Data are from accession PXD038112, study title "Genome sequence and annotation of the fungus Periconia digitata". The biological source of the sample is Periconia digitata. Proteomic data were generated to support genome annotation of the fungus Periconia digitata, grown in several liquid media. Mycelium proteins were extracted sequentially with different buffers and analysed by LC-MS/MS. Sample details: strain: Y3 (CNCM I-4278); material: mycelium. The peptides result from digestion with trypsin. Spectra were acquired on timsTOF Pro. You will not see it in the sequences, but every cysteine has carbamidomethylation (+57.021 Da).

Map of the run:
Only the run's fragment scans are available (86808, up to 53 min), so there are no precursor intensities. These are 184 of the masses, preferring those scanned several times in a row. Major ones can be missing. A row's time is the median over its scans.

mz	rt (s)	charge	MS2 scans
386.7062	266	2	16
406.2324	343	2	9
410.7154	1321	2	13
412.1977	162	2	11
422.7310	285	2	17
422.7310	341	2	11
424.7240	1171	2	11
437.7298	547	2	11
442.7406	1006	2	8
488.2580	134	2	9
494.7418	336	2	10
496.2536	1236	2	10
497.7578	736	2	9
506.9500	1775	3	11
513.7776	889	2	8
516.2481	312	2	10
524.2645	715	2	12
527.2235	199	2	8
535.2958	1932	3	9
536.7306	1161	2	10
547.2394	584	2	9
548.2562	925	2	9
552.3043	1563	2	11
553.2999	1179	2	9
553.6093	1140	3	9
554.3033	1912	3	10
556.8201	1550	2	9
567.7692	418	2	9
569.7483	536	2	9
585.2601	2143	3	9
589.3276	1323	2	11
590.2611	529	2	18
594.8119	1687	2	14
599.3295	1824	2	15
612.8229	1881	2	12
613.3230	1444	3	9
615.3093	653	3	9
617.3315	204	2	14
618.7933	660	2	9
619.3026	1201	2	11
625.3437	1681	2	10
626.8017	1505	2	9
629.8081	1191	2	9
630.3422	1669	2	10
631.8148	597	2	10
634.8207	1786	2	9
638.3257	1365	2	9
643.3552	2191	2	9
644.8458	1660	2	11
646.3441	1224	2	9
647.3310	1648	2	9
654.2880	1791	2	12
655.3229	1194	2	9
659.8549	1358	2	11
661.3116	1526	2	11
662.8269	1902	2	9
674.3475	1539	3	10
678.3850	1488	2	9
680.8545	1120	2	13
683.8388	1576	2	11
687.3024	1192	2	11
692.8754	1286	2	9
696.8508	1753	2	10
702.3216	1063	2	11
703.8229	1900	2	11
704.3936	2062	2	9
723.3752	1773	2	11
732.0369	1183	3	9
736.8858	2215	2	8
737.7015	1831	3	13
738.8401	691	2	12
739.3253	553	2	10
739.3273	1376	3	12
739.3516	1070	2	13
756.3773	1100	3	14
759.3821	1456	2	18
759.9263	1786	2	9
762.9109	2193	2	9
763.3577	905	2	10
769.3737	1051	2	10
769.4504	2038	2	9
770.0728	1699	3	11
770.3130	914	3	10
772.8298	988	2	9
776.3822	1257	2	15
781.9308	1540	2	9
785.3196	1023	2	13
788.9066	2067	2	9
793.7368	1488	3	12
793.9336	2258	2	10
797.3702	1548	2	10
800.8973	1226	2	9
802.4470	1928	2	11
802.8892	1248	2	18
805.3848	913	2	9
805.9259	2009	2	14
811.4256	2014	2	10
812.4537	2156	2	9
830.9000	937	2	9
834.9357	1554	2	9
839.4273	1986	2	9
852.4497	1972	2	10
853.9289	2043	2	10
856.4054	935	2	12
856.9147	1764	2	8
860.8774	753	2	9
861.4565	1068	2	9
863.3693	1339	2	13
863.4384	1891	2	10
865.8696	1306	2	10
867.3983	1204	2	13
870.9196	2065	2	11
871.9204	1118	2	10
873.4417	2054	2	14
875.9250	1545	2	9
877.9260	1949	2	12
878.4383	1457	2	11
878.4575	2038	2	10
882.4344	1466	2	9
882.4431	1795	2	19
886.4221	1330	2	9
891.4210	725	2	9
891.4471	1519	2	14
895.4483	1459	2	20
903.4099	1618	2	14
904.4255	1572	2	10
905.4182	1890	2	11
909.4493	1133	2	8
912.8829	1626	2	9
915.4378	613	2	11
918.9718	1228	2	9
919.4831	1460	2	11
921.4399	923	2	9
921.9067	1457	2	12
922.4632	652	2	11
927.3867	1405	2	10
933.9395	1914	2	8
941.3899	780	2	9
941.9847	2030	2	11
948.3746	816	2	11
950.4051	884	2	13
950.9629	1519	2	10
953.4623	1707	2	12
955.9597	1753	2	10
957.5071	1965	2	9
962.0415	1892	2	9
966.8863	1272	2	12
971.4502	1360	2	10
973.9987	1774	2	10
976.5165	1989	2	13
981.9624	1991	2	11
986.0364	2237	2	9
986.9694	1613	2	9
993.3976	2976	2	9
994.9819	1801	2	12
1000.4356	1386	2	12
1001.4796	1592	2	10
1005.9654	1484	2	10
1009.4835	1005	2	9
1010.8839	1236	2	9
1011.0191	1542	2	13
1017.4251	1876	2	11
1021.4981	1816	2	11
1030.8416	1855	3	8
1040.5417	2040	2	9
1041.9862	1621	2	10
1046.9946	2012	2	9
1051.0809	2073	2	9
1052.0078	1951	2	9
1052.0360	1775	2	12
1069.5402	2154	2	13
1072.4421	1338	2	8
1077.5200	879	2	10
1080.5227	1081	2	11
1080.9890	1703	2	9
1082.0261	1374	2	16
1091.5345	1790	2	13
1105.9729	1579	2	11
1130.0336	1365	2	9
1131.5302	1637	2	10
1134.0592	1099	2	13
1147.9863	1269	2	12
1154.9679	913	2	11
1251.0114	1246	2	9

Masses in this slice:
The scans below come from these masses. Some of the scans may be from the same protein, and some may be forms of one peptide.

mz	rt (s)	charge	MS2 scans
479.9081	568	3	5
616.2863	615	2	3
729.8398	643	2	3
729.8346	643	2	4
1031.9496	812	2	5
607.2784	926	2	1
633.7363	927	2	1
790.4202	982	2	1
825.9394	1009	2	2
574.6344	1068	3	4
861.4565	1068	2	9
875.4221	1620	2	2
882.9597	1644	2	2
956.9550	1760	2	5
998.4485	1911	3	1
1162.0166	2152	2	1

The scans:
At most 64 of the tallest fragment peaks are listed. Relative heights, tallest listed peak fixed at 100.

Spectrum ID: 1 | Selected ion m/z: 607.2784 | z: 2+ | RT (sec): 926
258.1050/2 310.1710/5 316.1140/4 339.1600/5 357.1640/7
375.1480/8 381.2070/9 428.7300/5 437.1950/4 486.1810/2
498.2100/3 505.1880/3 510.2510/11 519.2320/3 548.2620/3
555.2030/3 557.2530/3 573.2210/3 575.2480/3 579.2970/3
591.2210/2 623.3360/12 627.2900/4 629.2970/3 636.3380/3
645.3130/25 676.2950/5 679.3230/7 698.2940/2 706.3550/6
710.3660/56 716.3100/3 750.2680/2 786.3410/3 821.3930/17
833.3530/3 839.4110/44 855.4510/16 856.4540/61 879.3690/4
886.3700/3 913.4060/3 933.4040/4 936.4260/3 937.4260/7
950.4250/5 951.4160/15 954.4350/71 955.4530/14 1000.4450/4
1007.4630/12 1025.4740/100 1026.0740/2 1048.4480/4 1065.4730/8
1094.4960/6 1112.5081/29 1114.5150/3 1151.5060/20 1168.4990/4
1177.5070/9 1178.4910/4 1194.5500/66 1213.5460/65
Likeliest peptide: TSADESLEAYK
Confidence: 99%
Alternatives: -
From: 14-3-3 domain-containing protein (PDIGIT_LOCUS12876, A0A9W4UN16)
Ions assigned: {"y9": 1025.4740, "y8": 954.4350, "prec": 1213.5460, "y6": 710.3660, "y7": 839.4110, "y10": 1112.5081, "y7-H2O": 821.3930, "y5": 623.3360, "y9-H2O": 1007.4630, "y4": 510.2510, "y3": 381.2070, "b4": 375.1480, "y10-H2O": 1094.4960, "y2": 310.1710, "int. ADE": 316.1140, "y8-H2O": 936.4260, "b9-H2O": 886.3700, "b8": 833.3530, "b5-H2O": 486.1810, "b6": 591.2210}

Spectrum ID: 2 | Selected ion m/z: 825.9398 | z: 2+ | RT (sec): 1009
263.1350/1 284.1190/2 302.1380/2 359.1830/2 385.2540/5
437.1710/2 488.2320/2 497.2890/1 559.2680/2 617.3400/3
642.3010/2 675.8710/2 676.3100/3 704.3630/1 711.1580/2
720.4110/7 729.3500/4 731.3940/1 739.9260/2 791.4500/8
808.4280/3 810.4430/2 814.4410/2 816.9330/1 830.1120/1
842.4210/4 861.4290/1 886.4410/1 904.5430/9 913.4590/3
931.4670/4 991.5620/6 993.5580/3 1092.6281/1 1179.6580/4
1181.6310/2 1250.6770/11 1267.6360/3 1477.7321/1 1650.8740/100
Likeliest peptide: ATEVASTSLAPTHPIR
Confidence: 99%
Alternatives: -
From: 14-3-3 domain-containing protein (PDIGIT_LOCUS12876, A0A9W4UN16)
Ions assigned: {"prec": 1650.8740, "y12": 1250.6770, "y8": 904.5430, "y7": 791.4500, "y6": 720.4110, "y9": 991.5620, "y3": 385.2540, "b9-H2O": 842.4210, "b10": 931.4670, "b10-H2O": 913.4590, "b3": 302.1380, "b6": 559.2680, "b3-H2O": 284.1190, "b7-H2O": 642.3010, "prec-H2O++": 816.9330, "y14-NH3++": 731.3940}

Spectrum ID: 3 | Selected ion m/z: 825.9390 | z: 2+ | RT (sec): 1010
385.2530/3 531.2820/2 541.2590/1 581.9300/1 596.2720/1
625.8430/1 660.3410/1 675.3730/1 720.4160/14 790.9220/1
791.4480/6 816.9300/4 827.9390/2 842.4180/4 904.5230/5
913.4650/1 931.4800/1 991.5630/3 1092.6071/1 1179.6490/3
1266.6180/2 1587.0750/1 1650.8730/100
The same precursor as scan 2 and at about the same time. Shared peaks include that scan's b10, y3, y6, y7, y8 and y9.
Likeliest peptide: ATEVASTSLAPTHPIR
Confidence: 99%
Alternatives: -
From: 14-3-3 domain-containing protein (PDIGIT_LOCUS12876, A0A9W4UN16)
Ions assigned: {"prec": 1650.8730, "y6": 720.4160, "y7": 791.4480, "y8": 904.5230, "prec-H2O++": 816.9300, "b9-H2O": 842.4180, "y11": 1179.6490, "y9": 991.5630, "y3": 385.2530, "b13": 1266.6180, "y10": 1092.6071, "b10-H2O": 913.4650, "y12++": 625.8430, "y13++": 675.3730, "b6-H2O": 541.2590, "b10": 931.4800}

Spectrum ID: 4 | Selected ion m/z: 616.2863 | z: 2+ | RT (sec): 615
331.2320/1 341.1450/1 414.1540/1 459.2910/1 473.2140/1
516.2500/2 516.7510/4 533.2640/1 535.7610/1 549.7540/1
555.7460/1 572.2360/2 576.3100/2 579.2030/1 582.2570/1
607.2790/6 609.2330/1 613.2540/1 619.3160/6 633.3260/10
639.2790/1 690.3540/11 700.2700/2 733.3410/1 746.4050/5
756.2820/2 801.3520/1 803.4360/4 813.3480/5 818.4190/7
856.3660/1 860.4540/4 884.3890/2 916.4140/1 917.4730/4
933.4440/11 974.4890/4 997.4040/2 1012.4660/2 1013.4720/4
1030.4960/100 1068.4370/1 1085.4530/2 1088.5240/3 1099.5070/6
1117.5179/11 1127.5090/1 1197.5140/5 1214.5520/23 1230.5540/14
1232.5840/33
Likeliest peptide: NSPDQACQLAK
Confidence: 99%
Alternatives: -
From: 14-3-3 domain-containing protein (PDIGIT_LOCUS12876, A0A9W4UN16)
Ions assigned: {"y9": 1030.4960, "y10": 1117.5179, "y6": 690.3540, "y8": 933.4440, "y7": 818.4190, "prec-H2O++": 607.2790, "y5": 619.3160, "y10-H2O": 1099.5070, "y9-NH3": 1013.4720, "y9-H2O": 1012.4660, "int. PDQACQ": 700.2700, "b9-NH3": 997.4040, "b10": 1085.4530, "int. PDQ": 341.1450, "y8-NH3": 916.4140, "b6": 613.2540, "y4": 459.2910, "b10-NH3": 1068.4370, "y3": 331.2320, "int. ACQL": 473.2140, "b4": 414.1540}

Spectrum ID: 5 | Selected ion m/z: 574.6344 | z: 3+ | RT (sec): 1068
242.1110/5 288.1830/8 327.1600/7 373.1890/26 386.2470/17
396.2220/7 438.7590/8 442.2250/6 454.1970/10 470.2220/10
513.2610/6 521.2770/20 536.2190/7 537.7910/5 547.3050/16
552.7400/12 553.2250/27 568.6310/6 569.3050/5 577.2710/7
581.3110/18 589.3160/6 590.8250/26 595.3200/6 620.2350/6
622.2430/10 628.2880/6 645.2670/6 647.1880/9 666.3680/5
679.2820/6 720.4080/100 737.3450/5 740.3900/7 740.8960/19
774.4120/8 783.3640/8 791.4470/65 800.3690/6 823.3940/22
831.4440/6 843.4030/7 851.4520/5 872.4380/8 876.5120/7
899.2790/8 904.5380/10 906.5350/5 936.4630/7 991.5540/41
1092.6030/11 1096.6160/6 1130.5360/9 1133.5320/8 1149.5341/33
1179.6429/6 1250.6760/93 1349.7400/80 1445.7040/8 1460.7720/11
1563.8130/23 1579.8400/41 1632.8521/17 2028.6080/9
Compared with scan 2, this peptide measures about 71.02 Da heavier. Recurring here: scan 2's y6, y7, y8, y9 and y12.
Likeliest peptide: AATEVASTSLAPTHPIR
Confidence: 99%
Alternatives: -
From: 14-3-3 domain-containing protein (PDIGIT_LOCUS12876, A0A9W4UN16)
Ions assigned: {"y6": 720.4080, "y12": 1250.6760, "y13": 1349.7400, "y7": 791.4470, "y15": 1579.8400, "y9": 991.5540, "y11-H2O++": 581.3110, "y16-H2O": 1632.8521, "y10": 1092.6030, "y14-H2O": 1460.7720, "y8": 904.5380, "b16++": 774.4120, "y7++": 396.2220, "prec-H2O+++": 568.6310, "b9-H2O": 800.3690, "y11": 1179.6429, "y13-H2O++": 666.3680}

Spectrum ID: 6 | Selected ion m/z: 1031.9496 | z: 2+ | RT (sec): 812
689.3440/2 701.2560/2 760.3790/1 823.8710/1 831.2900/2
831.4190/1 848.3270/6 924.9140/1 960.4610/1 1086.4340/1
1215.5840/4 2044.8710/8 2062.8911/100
Likeliest peptide: SEAETSNEPSAEAAASSEAPK
Confidence: 90%
Alternatives: -
From: 14-3-3 domain-containing protein (PDIGIT_LOCUS12876, A0A9W4UN16)
Ions assigned: {"prec": 2062.8911, "b8": 848.3270, "y13": 1215.5840, "b8-NH3": 831.2900, "y7": 689.3440, "y10": 960.4610, "y8": 760.3790, "y17++": 823.8710, "y9": 831.4190}

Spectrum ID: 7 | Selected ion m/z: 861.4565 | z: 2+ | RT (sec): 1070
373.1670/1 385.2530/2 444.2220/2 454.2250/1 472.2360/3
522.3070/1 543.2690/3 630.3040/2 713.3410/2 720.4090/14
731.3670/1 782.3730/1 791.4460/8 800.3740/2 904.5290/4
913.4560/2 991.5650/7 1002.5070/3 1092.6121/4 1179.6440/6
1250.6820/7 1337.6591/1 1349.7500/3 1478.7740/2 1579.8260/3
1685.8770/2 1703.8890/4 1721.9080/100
Same neutral mass as scan 5, in a different charge state and at about the same time. Recurring here: scan 5's y7, y8, y9, y10, y11, y12, y13 and y15.
Likeliest peptide: AATEVASTSLAPTHPIR
Confidence: 99%
Alternatives: -
From: 14-3-3 domain-containing protein (PDIGIT_LOCUS12876, A0A9W4UN16)
Ions assigned: {"prec": 1721.9080, "y6": 720.4090, "y7": 791.4460, "y12": 1250.6820, "y9": 991.5650, "y11": 1179.6440, "y10": 1092.6121, "y8": 904.5290, "y15": 1579.8260, "y13": 1349.7500, "b6": 543.2690, "b5": 472.2360, "b11": 1002.5070, "y3": 385.2530, "y14": 1478.7740, "b10-H2O": 913.4560, "b8-H2O": 713.3410, "b9-H2O": 800.3740, "b7": 630.3040, "b4": 373.1670, "b8": 731.3670, "b14": 1337.6591, "y4": 522.3070, "b5-H2O": 454.2250}

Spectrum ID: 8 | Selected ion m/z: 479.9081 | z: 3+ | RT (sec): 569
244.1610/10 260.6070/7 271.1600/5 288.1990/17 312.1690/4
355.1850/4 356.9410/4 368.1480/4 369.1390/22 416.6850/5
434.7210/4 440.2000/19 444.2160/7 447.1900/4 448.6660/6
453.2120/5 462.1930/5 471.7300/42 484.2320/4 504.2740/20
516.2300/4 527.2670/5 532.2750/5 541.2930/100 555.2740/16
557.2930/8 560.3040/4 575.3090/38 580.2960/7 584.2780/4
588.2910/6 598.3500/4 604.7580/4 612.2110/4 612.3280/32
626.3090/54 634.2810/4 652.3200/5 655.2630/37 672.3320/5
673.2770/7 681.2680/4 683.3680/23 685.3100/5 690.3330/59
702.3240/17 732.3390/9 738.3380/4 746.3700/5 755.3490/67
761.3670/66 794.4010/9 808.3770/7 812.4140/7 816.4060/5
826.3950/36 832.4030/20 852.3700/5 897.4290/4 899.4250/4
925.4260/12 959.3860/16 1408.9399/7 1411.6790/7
Likeliest peptide: KEEPAAEAAPAEPK
Confidence: 99%
Alternatives: -
From: 14-3-3 domain-containing protein (PDIGIT_LOCUS12876, A0A9W4UN16)
Ions assigned: {"y5": 541.2930, "b7": 755.3490, "b6": 626.3090, "b8": 826.3950, "y6": 612.3280, "y7": 683.3680, "b5": 555.2740, "y2": 244.1610, "y8-H2O": 794.4010, "b8-H2O": 808.3770, "y8": 812.4140, "b7-NH3": 738.3380, "b4": 484.2320, "b9": 897.4290}
Likely interfering peptide: QAADATDIR/2 at m/z 480.73, with y2 288.1990, y4 504.2740, y5 575.3090, b7 673.2770, y6 690.3330, y7 761.3670, y8 832.4030

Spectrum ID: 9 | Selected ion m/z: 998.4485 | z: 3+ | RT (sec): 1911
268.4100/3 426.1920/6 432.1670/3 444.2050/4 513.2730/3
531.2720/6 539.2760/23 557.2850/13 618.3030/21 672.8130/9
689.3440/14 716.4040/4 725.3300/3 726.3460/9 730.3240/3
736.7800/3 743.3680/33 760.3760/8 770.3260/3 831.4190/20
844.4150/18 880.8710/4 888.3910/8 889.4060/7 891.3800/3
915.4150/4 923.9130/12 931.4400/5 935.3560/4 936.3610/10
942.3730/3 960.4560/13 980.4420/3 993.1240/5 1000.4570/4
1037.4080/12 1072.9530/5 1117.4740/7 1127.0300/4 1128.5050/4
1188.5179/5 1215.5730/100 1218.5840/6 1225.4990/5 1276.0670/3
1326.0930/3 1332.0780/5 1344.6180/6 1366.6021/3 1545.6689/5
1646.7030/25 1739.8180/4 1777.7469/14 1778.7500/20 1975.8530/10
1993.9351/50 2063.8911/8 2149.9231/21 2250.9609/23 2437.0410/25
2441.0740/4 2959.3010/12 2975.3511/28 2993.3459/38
Compared with scan 6, the neutral mass is about 930.44 Da heavier. The peaks in common include scan 6's y7, y8, y9, y10 and y13. Shifted by that mass: scan 6's b8 to 1778.7500 (b16 here).
Likeliest peptide: DNLTLWTSSEAETSNEPSAEAAASSEAPK
Confidence: 99%
Alternatives: -
From: 14-3-3 domain-containing protein (PDIGIT_LOCUS12876, A0A9W4UN16)
Ions assigned: {"y13": 1215.5730, "b6": 743.3680, "y24": 2437.0410, "b5-H2O": 539.2760, "y23": 2250.9609, "y6": 618.3030, "y22": 2149.9231, "y9": 831.4190, "b16": 1778.7500, "b7": 844.4150, "y7": 689.3440, "b5": 557.2850, "y10": 960.4560, "y19++": 923.9130, "y20": 1975.8530, "y14++": 672.8130, "b6-NH3": 726.3460, "y18++": 888.3910, "y8": 760.3760, "y23-NH3++": 1117.4740, "y14": 1344.6180, "y5": 531.2720, "b4-H2O": 426.1920, "y16": 1545.6689, "b8": 931.4400, "b4": 444.2050, "b9-H2O": 1000.4570, "int. ETSN": 432.1670, "y26++": 1326.0930}

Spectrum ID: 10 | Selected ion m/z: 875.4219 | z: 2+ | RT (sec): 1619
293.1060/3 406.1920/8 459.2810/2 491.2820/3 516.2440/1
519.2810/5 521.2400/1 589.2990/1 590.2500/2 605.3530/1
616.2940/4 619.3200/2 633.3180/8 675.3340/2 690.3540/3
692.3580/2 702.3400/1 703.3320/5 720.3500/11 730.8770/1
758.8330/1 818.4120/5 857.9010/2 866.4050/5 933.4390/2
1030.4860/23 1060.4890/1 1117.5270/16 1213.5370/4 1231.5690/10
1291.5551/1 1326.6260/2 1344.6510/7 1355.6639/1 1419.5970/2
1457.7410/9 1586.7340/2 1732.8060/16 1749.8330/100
Relative to scan 4, this peptide measures about 518.27 Da heavier. Recurring here: that scan's y4, y5, y6, y7, y8, y9 and y10.
Likeliest peptide: YEILNSPDQACQLAK
Confidence: 99%
Alternatives: -
From: 14-3-3 domain-containing protein (PDIGIT_LOCUS12876, A0A9W4UN16)
Ions assigned: {"prec": 1749.8330, "y9": 1030.4860, "y10": 1117.5270, "b6": 720.3500, "y11": 1231.5690, "y13": 1457.7410, "b5": 633.3180, "b3": 406.1920, "y12": 1344.6510, "prec-H2O++": 866.4050, "y7": 818.4120, "b6-NH3": 703.3320, "b4": 519.2810, "y11++": 616.2940, "y11-H2O": 1213.5370, "y6": 690.3540, "b2": 293.1060, "a4": 491.2820, "b12": 1419.5970, "y5": 619.3200, "y4": 459.2810, "y8": 933.4390, "a6": 692.3580, "b14-NH3": 1586.7340, "y12-H2O": 1326.6260, "b11": 1291.5551, "b6-H2O": 702.3400, "b9": 1060.4890}

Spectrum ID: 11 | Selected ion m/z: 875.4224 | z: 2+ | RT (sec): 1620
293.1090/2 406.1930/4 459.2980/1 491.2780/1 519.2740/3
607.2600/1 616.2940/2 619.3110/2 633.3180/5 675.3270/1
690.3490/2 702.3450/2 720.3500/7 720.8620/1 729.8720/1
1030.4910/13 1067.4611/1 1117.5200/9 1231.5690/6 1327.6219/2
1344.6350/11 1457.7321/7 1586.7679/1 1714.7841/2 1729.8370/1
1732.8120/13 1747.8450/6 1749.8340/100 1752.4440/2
The same precursor as scan 10 and at about the same time. The peaks in common include that scan's y5, y6, y9, y10, y11, y11++, y12 and y13.
Likeliest peptide: YEILNSPDQACQLAK
Confidence: 99%
Alternatives: -
From: 14-3-3 domain-containing protein (PDIGIT_LOCUS12876, A0A9W4UN16)
Ions assigned: {"prec": 1749.8340, "y9": 1030.4910, "y12": 1344.6350, "y10": 1117.5200, "y13": 1457.7321, "b6": 720.3500, "y11": 1231.5690, "b5": 633.3180, "b3": 406.1930, "b4": 519.2740, "y6": 690.3490, "b6-H2O": 702.3450, "b2": 293.1090, "y5": 619.3110, "y12-NH3": 1327.6219, "y11++": 616.2940, "a4": 491.2780, "y14": 1586.7679, "y4": 459.2980, "y13-NH3++": 720.8620}

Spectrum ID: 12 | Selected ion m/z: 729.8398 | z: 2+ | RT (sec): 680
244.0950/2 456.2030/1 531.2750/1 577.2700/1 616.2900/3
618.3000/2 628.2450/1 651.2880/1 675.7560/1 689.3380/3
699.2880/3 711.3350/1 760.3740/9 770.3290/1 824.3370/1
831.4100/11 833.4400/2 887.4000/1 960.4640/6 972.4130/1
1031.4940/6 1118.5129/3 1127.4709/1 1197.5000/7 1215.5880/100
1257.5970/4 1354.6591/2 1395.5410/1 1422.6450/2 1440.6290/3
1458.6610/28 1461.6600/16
Against scan 6, the neutral mass is about 604.22 Da lighter. The peaks in common include scan 6's y7, y8, y9, y10 and y13.
Likeliest peptide: NEPSAEAAASSEAPK
Confidence: 99%
Alternatives: -
From: 14-3-3 domain-containing protein (PDIGIT_LOCUS12876, A0A9W4UN16)
Ions assigned: {"y13": 1215.5880, "prec": 1458.6610, "y9": 831.4100, "y8": 760.3740, "b13-H2O": 1197.5000, "y10": 960.4640, "y11": 1031.4940, "y7": 689.3380, "b7": 699.2880, "y12": 1118.5129, "b2": 244.0950, "y6": 618.3000, "b12-NH3": 1127.4709, "b8": 770.3290, "int. PSAEA": 456.2030, "y5": 531.2750, "b9-NH3": 824.3370, "b6": 628.2450}

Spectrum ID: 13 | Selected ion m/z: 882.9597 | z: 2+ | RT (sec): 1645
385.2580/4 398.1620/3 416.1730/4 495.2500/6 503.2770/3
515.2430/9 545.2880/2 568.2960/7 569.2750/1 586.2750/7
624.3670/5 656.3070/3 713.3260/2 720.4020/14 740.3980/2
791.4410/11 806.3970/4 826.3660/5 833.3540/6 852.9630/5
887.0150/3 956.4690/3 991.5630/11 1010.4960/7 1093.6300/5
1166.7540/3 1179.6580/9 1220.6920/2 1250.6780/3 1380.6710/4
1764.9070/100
Likeliest peptide: (carb)-AATEVASTSLAPTHPIR
Confidence: 35%
Alternatives: -
From: 14-3-3 domain-containing protein (PDIGIT_LOCUS12876, A0A9W4UN16), if the peptide is right
Ions assigned: {"prec": 1764.9070, "y6": 720.4020, "y9": 991.5630, "y7": 791.4410, "b5": 515.2430, "y11": 1179.6580, "b6": 586.2750, "y3": 385.2580, "b14": 1380.6710, "b4": 416.1730, "y12": 1250.6780, "b10-H2O": 956.4690, "b4-H2O": 398.1620}

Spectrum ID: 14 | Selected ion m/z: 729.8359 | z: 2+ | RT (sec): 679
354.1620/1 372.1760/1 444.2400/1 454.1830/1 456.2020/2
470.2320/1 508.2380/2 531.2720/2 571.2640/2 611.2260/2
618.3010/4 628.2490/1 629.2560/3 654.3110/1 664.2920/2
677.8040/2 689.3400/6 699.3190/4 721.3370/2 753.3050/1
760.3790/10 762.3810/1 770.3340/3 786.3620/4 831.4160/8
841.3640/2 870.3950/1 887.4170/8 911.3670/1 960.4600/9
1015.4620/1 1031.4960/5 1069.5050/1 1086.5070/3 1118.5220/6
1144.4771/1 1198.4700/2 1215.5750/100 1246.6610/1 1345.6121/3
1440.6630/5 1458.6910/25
The same precursor as scan 12 and at about the same time. Recurring here: that scan's y6, y7, y8, y9, y10, y11, y12 and y13.
Likeliest peptide: NEPSAEAAASSEAPK
Confidence: 99%
Alternatives: -
From: 14-3-3 domain-containing protein (PDIGIT_LOCUS12876, A0A9W4UN16)
Ions assigned: {"y13": 1215.5750, "y8": 760.3790, "y10": 960.4600, "y9": 831.4160, "y12": 1118.5220, "y7": 689.3400, "y11": 1031.4960, "y6": 618.3010, "b8": 770.3340, "int. PSAEA": 456.2020, "b9": 841.3640, "b13-NH3": 1198.4700, "b6-NH3": 611.2260, "y5": 531.2720, "y14-NH3++": 664.2920, "b8-NH3": 753.3050, "b10-NH3": 911.3670, "y8-NH3++": 372.1760, "b6": 628.2490, "y4": 444.2400, "b12": 1144.4771}

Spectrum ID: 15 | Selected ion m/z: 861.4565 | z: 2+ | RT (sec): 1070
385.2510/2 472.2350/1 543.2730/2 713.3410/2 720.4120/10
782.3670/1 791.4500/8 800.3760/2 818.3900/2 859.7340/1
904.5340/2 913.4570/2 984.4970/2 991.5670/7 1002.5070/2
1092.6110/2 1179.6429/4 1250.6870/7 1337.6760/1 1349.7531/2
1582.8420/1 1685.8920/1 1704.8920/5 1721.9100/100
The same precursor as scan 7 and at about the same time. Recurring here: that scan's y6, y7, y8, y9, y10, y11, y12 and y13.
Likeliest peptide: AATEVASTSLAPTHPIR
Confidence: 99%
Alternatives: -
From: 14-3-3 domain-containing protein (PDIGIT_LOCUS12876, A0A9W4UN16)
Ions assigned: {"prec": 1721.9100, "y6": 720.4120, "y7": 791.4500, "y12": 1250.6870, "y9": 991.5670, "y11": 1179.6429, "b10-H2O": 913.4570, "y8": 904.5340, "b6": 543.2730, "y13": 1349.7531, "b9": 818.3900, "y10": 1092.6110, "y3": 385.2510, "b11-H2O": 984.4970, "b11": 1002.5070, "b9-H2O": 800.3760, "b8-H2O": 713.3410, "b5": 472.2350, "b14": 1337.6760}

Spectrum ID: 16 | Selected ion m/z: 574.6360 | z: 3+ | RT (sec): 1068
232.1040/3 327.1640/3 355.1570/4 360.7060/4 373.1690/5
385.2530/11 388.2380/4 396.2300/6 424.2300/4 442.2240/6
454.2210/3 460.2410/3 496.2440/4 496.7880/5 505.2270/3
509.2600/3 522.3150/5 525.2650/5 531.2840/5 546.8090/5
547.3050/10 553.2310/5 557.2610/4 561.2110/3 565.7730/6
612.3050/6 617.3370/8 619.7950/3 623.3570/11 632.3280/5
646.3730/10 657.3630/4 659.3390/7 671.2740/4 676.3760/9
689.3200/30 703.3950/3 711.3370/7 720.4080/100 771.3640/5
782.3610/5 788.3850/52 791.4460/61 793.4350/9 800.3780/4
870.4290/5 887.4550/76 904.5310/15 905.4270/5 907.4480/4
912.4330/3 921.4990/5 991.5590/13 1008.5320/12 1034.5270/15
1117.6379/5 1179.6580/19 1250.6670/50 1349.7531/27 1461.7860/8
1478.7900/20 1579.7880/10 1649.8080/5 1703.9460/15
Same precursor as scan 5 and at about the same time. Recurring here: that scan's y6, y7, y7++, y8, y9, y11, y12 and y13.
Likeliest peptide: AATEVASTSLAPTHPIR
Confidence: 99%
Alternatives: -
From: 14-3-3 domain-containing protein (PDIGIT_LOCUS12876, A0A9W4UN16)
Ions assigned: {"y6": 720.4080, "y7": 791.4460, "y12": 1250.6670, "y13": 1349.7531, "y14": 1478.7900, "y11": 1179.6580, "y8": 904.5310, "y9": 991.5590, "y3": 385.2530, "y5": 623.3570, "y12-NH3++": 617.3370, "y7++": 396.2300, "b7-H2O": 612.3050, "b6-H2O": 525.2650, "y10++": 546.8090, "b4": 373.1690, "y4": 522.3150, "y6++": 360.7060, "b4-H2O": 355.1570, "b9-H2O": 800.3780, "b5-H2O": 454.2210, "y6-NH3": 703.3950}

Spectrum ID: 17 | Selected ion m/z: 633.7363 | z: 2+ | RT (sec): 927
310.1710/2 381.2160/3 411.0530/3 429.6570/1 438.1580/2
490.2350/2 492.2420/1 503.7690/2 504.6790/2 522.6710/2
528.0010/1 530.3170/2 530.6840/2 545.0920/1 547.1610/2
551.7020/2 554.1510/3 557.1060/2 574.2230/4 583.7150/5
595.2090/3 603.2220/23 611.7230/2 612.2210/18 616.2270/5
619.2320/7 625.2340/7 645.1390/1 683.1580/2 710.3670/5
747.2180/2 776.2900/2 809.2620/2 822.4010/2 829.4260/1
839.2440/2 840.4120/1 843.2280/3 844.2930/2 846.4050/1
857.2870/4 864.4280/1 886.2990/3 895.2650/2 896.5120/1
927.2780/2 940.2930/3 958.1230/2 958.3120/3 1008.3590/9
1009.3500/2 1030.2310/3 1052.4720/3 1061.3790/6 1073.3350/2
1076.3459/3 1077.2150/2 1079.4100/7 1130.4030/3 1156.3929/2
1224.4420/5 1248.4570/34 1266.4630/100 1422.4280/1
Likeliest peptide: TSADESLEAYK + an iron(III) ion in place of three protons (+52.911 Da) (site open)
Confidence: 30%
Alternatives: -
From: 14-3-3 domain-containing protein (PDIGIT_LOCUS12876, A0A9W4UN16), if the peptide is right
Ions assigned: {"prec": 1266.4630, "prec-NH3++": 625.2340, "y9-NH3": 1061.3790, "y6": 710.3670, "y3": 381.2160, "b5": 557.1060, "y9-H2O++": 530.6840, "y2": 310.1710, "y7-NH3": 822.4010, "y4-H2O": 492.2420}

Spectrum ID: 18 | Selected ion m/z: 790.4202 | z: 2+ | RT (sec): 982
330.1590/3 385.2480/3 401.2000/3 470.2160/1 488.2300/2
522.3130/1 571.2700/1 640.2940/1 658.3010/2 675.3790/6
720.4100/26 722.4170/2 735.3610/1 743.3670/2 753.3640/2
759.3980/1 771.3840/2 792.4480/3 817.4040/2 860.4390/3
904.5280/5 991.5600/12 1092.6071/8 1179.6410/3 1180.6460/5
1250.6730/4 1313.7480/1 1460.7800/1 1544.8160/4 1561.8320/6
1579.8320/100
Against scan 3, this peptide measures about 71.04 Da lighter. Shared peaks include scan 3's y3, y6, y8, y9, y10, y11 and y13++. Shifted by that mass: scan 3's b10 to 860.4390 (b9 here).
Likeliest peptide: TEVASTSLAPTHPIR
Confidence: 99%
Alternatives: -
From: 14-3-3 domain-containing protein (PDIGIT_LOCUS12876, A0A9W4UN16)
Ions assigned: {"prec": 1579.8320, "y6": 720.4100, "y9": 991.5600, "y10": 1092.6071, "y13++": 675.3790, "y8": 904.5280, "y12": 1250.6730, "b9": 860.4390, "b4": 401.2000, "y11": 1179.6410, "y3": 385.2480, "b3": 330.1590, "b8-H2O": 771.3840, "b5": 488.2300, "b7-H2O": 658.3010, "b5-H2O": 470.2160, "y14-H2O": 1460.7800, "b6-H2O": 571.2700, "y4": 522.3130}

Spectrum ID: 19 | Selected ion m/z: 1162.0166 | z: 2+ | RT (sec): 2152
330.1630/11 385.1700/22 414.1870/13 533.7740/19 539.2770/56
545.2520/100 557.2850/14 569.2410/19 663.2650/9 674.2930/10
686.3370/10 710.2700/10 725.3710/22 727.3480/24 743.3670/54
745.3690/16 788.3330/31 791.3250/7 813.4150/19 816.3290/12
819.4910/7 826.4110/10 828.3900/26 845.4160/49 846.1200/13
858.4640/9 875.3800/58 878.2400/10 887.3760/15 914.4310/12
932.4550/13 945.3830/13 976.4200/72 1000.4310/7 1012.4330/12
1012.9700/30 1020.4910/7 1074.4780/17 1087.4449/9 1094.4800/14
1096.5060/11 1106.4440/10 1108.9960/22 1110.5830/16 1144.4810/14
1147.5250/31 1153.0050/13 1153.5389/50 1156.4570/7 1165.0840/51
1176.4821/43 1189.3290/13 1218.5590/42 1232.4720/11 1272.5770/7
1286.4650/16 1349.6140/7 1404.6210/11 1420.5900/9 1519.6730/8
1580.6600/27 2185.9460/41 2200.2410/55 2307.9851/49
Compared with scan 9, this peptide measures about 670.31 Da lighter. Shared peaks include scan 9's b5 and b6. Moved by the same mass: scan 9's y16 to 875.3800 (y9 here), y23 to 1580.6600 (y16 here).
Likeliest peptide: DNLTLWTSSEAETSNEPSAEAA
Confidence: 90%
Alternatives: -
From: 14-3-3 domain-containing protein (PDIGIT_LOCUS12876, A0A9W4UN16)
Ions assigned: {"y6": 545.2520, "y10": 976.4200, "y9": 875.3800, "b5-H2O": 539.2770, "b6": 743.3670, "y12": 1176.4821, "b11": 1218.5590, "y8": 788.3330, "b10": 1147.5250, "y16": 1580.6600, "int. EPSA": 385.1700, "b6-H2O": 725.3710, "b5": 557.2850, "prec-H2O++": 1153.0050, "b8-NH3": 914.4310, "y7": 674.2930, "b7-H2O": 826.4110, "y11-H2O": 1087.4449}

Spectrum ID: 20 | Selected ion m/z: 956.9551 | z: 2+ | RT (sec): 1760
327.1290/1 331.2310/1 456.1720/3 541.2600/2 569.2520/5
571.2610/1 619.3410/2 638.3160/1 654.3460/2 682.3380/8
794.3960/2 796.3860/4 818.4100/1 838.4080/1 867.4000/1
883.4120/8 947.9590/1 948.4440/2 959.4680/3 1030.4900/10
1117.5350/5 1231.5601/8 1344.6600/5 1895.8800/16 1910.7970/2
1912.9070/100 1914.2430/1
Relative to scan 11, the neutral mass is about 163.07 Da heavier. The peaks in common include scan 11's y9 and y11. Moved by the same mass: scan 11's b2 to 456.1720 (b3 here), b3 to 569.2520 (b4 here), b4 to 682.3380 (b5 here), b5 to 796.3860 (b6 here), b6 to 883.4120 (b7 here).
Likeliest peptide: YYEILNSPDQACQLAK
Confidence: 99%
Alternatives: -
From: 14-3-3 domain-containing protein (PDIGIT_LOCUS12876, A0A9W4UN16)
Ions assigned: {"y9": 1030.4900, "b7": 883.4120, "b5": 682.3380, "y11": 1231.5601, "b4": 569.2520, "b6": 796.3860, "b3": 456.1720, "prec-NH3++": 948.4440, "a5": 654.3460, "a4": 541.2600, "b2": 327.1290, "y3": 331.2310, "y7": 818.4100}

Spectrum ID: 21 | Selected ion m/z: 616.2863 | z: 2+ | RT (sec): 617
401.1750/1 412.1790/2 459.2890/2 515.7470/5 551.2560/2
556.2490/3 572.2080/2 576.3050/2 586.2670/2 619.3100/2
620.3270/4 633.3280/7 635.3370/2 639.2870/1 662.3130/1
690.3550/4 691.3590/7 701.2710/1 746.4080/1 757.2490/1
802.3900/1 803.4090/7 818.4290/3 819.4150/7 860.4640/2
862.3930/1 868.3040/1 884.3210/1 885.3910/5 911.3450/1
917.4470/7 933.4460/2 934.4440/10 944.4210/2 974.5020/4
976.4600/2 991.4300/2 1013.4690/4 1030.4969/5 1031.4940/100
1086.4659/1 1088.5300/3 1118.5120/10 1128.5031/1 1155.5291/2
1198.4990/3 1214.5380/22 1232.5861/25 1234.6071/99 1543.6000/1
Same precursor as scan 4 and at about the same time. Shared peaks include that scan's y4, y6, y7, y8 and y9.
Likeliest peptide: NSPDQACQLAK
Confidence: 90%
Alternatives: -
From: 14-3-3 domain-containing protein (PDIGIT_LOCUS12876, A0A9W4UN16)
Ions assigned: {"y9++": 515.7470, "y9": 1030.4969, "y6": 690.3550, "y9-NH3": 1013.4690, "y7": 818.4290, "y8": 933.4460, "y4": 459.2890, "b8-NH3": 884.3210}

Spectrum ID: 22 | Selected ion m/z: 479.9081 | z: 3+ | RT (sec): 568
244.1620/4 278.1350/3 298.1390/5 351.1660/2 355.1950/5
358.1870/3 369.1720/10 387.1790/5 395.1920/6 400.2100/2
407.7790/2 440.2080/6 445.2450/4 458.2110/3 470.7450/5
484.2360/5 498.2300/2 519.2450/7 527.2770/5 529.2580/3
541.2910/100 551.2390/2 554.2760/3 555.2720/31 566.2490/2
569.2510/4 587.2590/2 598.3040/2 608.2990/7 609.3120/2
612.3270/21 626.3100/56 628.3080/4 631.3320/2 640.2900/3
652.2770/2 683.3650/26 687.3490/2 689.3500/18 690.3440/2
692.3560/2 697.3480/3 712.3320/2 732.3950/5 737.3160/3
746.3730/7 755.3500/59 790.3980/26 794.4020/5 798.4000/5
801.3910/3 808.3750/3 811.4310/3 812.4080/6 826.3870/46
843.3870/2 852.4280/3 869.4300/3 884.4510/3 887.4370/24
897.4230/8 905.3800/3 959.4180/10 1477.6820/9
Same precursor as scan 8 and at about the same time. Recurring here: that scan's b7, b8, b9, y2, y5, y6, y7 and y8.
Likeliest peptide: KEEPAAEAAPAEPK
Confidence: 99%
Alternatives: -
From: 14-3-3 domain-containing protein (PDIGIT_LOCUS12876, A0A9W4UN16)
Ions assigned: {"y5": 541.2910, "b7": 755.3500, "b6": 626.3100, "b8": 826.3870, "b5": 555.2720, "y7": 683.3650, "y6": 612.3270, "b3-H2O": 369.1720, "b9": 897.4230, "b6-H2O": 608.2990, "y8": 812.4080, "b9-H2O++": 440.2080, "int. PAEP": 395.1920, "b4": 484.2360, "int. EPA": 298.1390, "y8-H2O": 794.4020, "y3-H2O": 355.1950, "a5": 527.2770, "y2": 244.1620, "a9": 869.4300, "b8-H2O": 808.3750}

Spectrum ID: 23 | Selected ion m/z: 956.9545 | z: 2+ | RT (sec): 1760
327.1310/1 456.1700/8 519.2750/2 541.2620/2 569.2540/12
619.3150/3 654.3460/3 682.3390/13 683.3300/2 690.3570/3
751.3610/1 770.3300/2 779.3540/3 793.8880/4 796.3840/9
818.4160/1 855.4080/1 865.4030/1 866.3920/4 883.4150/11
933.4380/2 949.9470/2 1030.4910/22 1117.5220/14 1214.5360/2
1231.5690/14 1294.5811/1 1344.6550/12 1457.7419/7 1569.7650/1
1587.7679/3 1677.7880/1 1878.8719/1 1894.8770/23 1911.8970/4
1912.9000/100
Same precursor as scan 20 and at about the same time. The peaks in common include scan 20's b3, b4, b5, b6, b7, y7, y9 and y11.
Likeliest peptide: YYEILNSPDQACQLAK
Confidence: 99%
Alternatives: -
From: 14-3-3 domain-containing protein (PDIGIT_LOCUS12876, A0A9W4UN16)
Ions assigned: {"prec": 1912.9000, "y9": 1030.4910, "y11": 1231.5690, "y10": 1117.5220, "b5": 682.3390, "y12": 1344.6550, "b4": 569.2540, "b7": 883.4150, "b6": 796.3840, "b3": 456.1700, "y13": 1457.7419, "y14++": 793.8880, "b7-NH3": 866.3920, "y5": 619.3150, "a5": 654.3460, "b6-NH3": 779.3540, "y6": 690.3570, "a4": 541.2620, "y8": 933.4380, "y11-NH3": 1214.5360, "int. YEIL": 519.2750, "y14-NH3": 1569.7650, "b7-H2O": 865.4030, "y7": 818.4160, "b11": 1294.5811, "b2": 327.1310}

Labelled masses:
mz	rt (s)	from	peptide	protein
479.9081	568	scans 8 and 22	KEEPAAEAAPAEPK	14-3-3 domain-containing protein (A0A9W4UN16)
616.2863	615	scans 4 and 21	NSPDQACQLAK	14-3-3 domain-containing protein (A0A9W4UN16)
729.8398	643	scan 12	NEPSAEAAASSEAPK	14-3-3 domain-containing protein (A0A9W4UN16)
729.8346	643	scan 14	NEPSAEAAASSEAPK	14-3-3 domain-containing protein (A0A9W4UN16)
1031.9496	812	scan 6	SEAETSNEPSAEAAASSEAPK	14-3-3 domain-containing protein (A0A9W4UN16)
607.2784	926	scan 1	TSADESLEAYK	14-3-3 domain-containing protein (A0A9W4UN16)
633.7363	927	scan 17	TSADESLEAYK, carrying an iron(III) ion in place of three protons (+52.911 Da) at an undetermined site (only a guess)	14-3-3 domain-containing protein (A0A9W4UN16), if the peptide is right
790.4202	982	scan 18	TEVASTSLAPTHPIR	14-3-3 domain-containing protein (A0A9W4UN16)
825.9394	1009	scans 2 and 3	ATEVASTSLAPTHPIR	14-3-3 domain-containing protein (A0A9W4UN16)
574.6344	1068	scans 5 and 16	AATEVASTSLAPTHPIR	14-3-3 domain-containing protein (A0A9W4UN16)
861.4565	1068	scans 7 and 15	AATEVASTSLAPTHPIR	14-3-3 domain-containing protein (A0A9W4UN16)
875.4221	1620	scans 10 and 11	YEILNSPDQACQLAK	14-3-3 domain-containing protein (A0A9W4UN16)
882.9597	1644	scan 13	(carb)-AATEVASTSLAPTHPIR (only a guess)	14-3-3 domain-containing protein (A0A9W4UN16), if the peptide is right
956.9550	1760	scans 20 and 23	YYEILNSPDQACQLAK	14-3-3 domain-containing protein (A0A9W4UN16)
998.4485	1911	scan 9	DNLTLWTSSEAETSNEPSAEAAASSEAPK	14-3-3 domain-containing protein (A0A9W4UN16)
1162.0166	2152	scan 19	DNLTLWTSSEAETSNEPSAEAA	14-3-3 domain-containing protein (A0A9W4UN16)

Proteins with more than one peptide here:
- Scans 1, 2, 3, 4, 5, 6, 7, 8, 9, 10, 11, 12, 14, 15, 16, 18, 19, 20, 21, 22 and 23: 12 peptides of 14-3-3 domain-containing protein (PDIGIT_LOCUS12876, A0A9W4UN16). These scans cover residues 142-169, 180-195 and 225-267 of its 268 residues. Scans 13 and 17 may belong here too.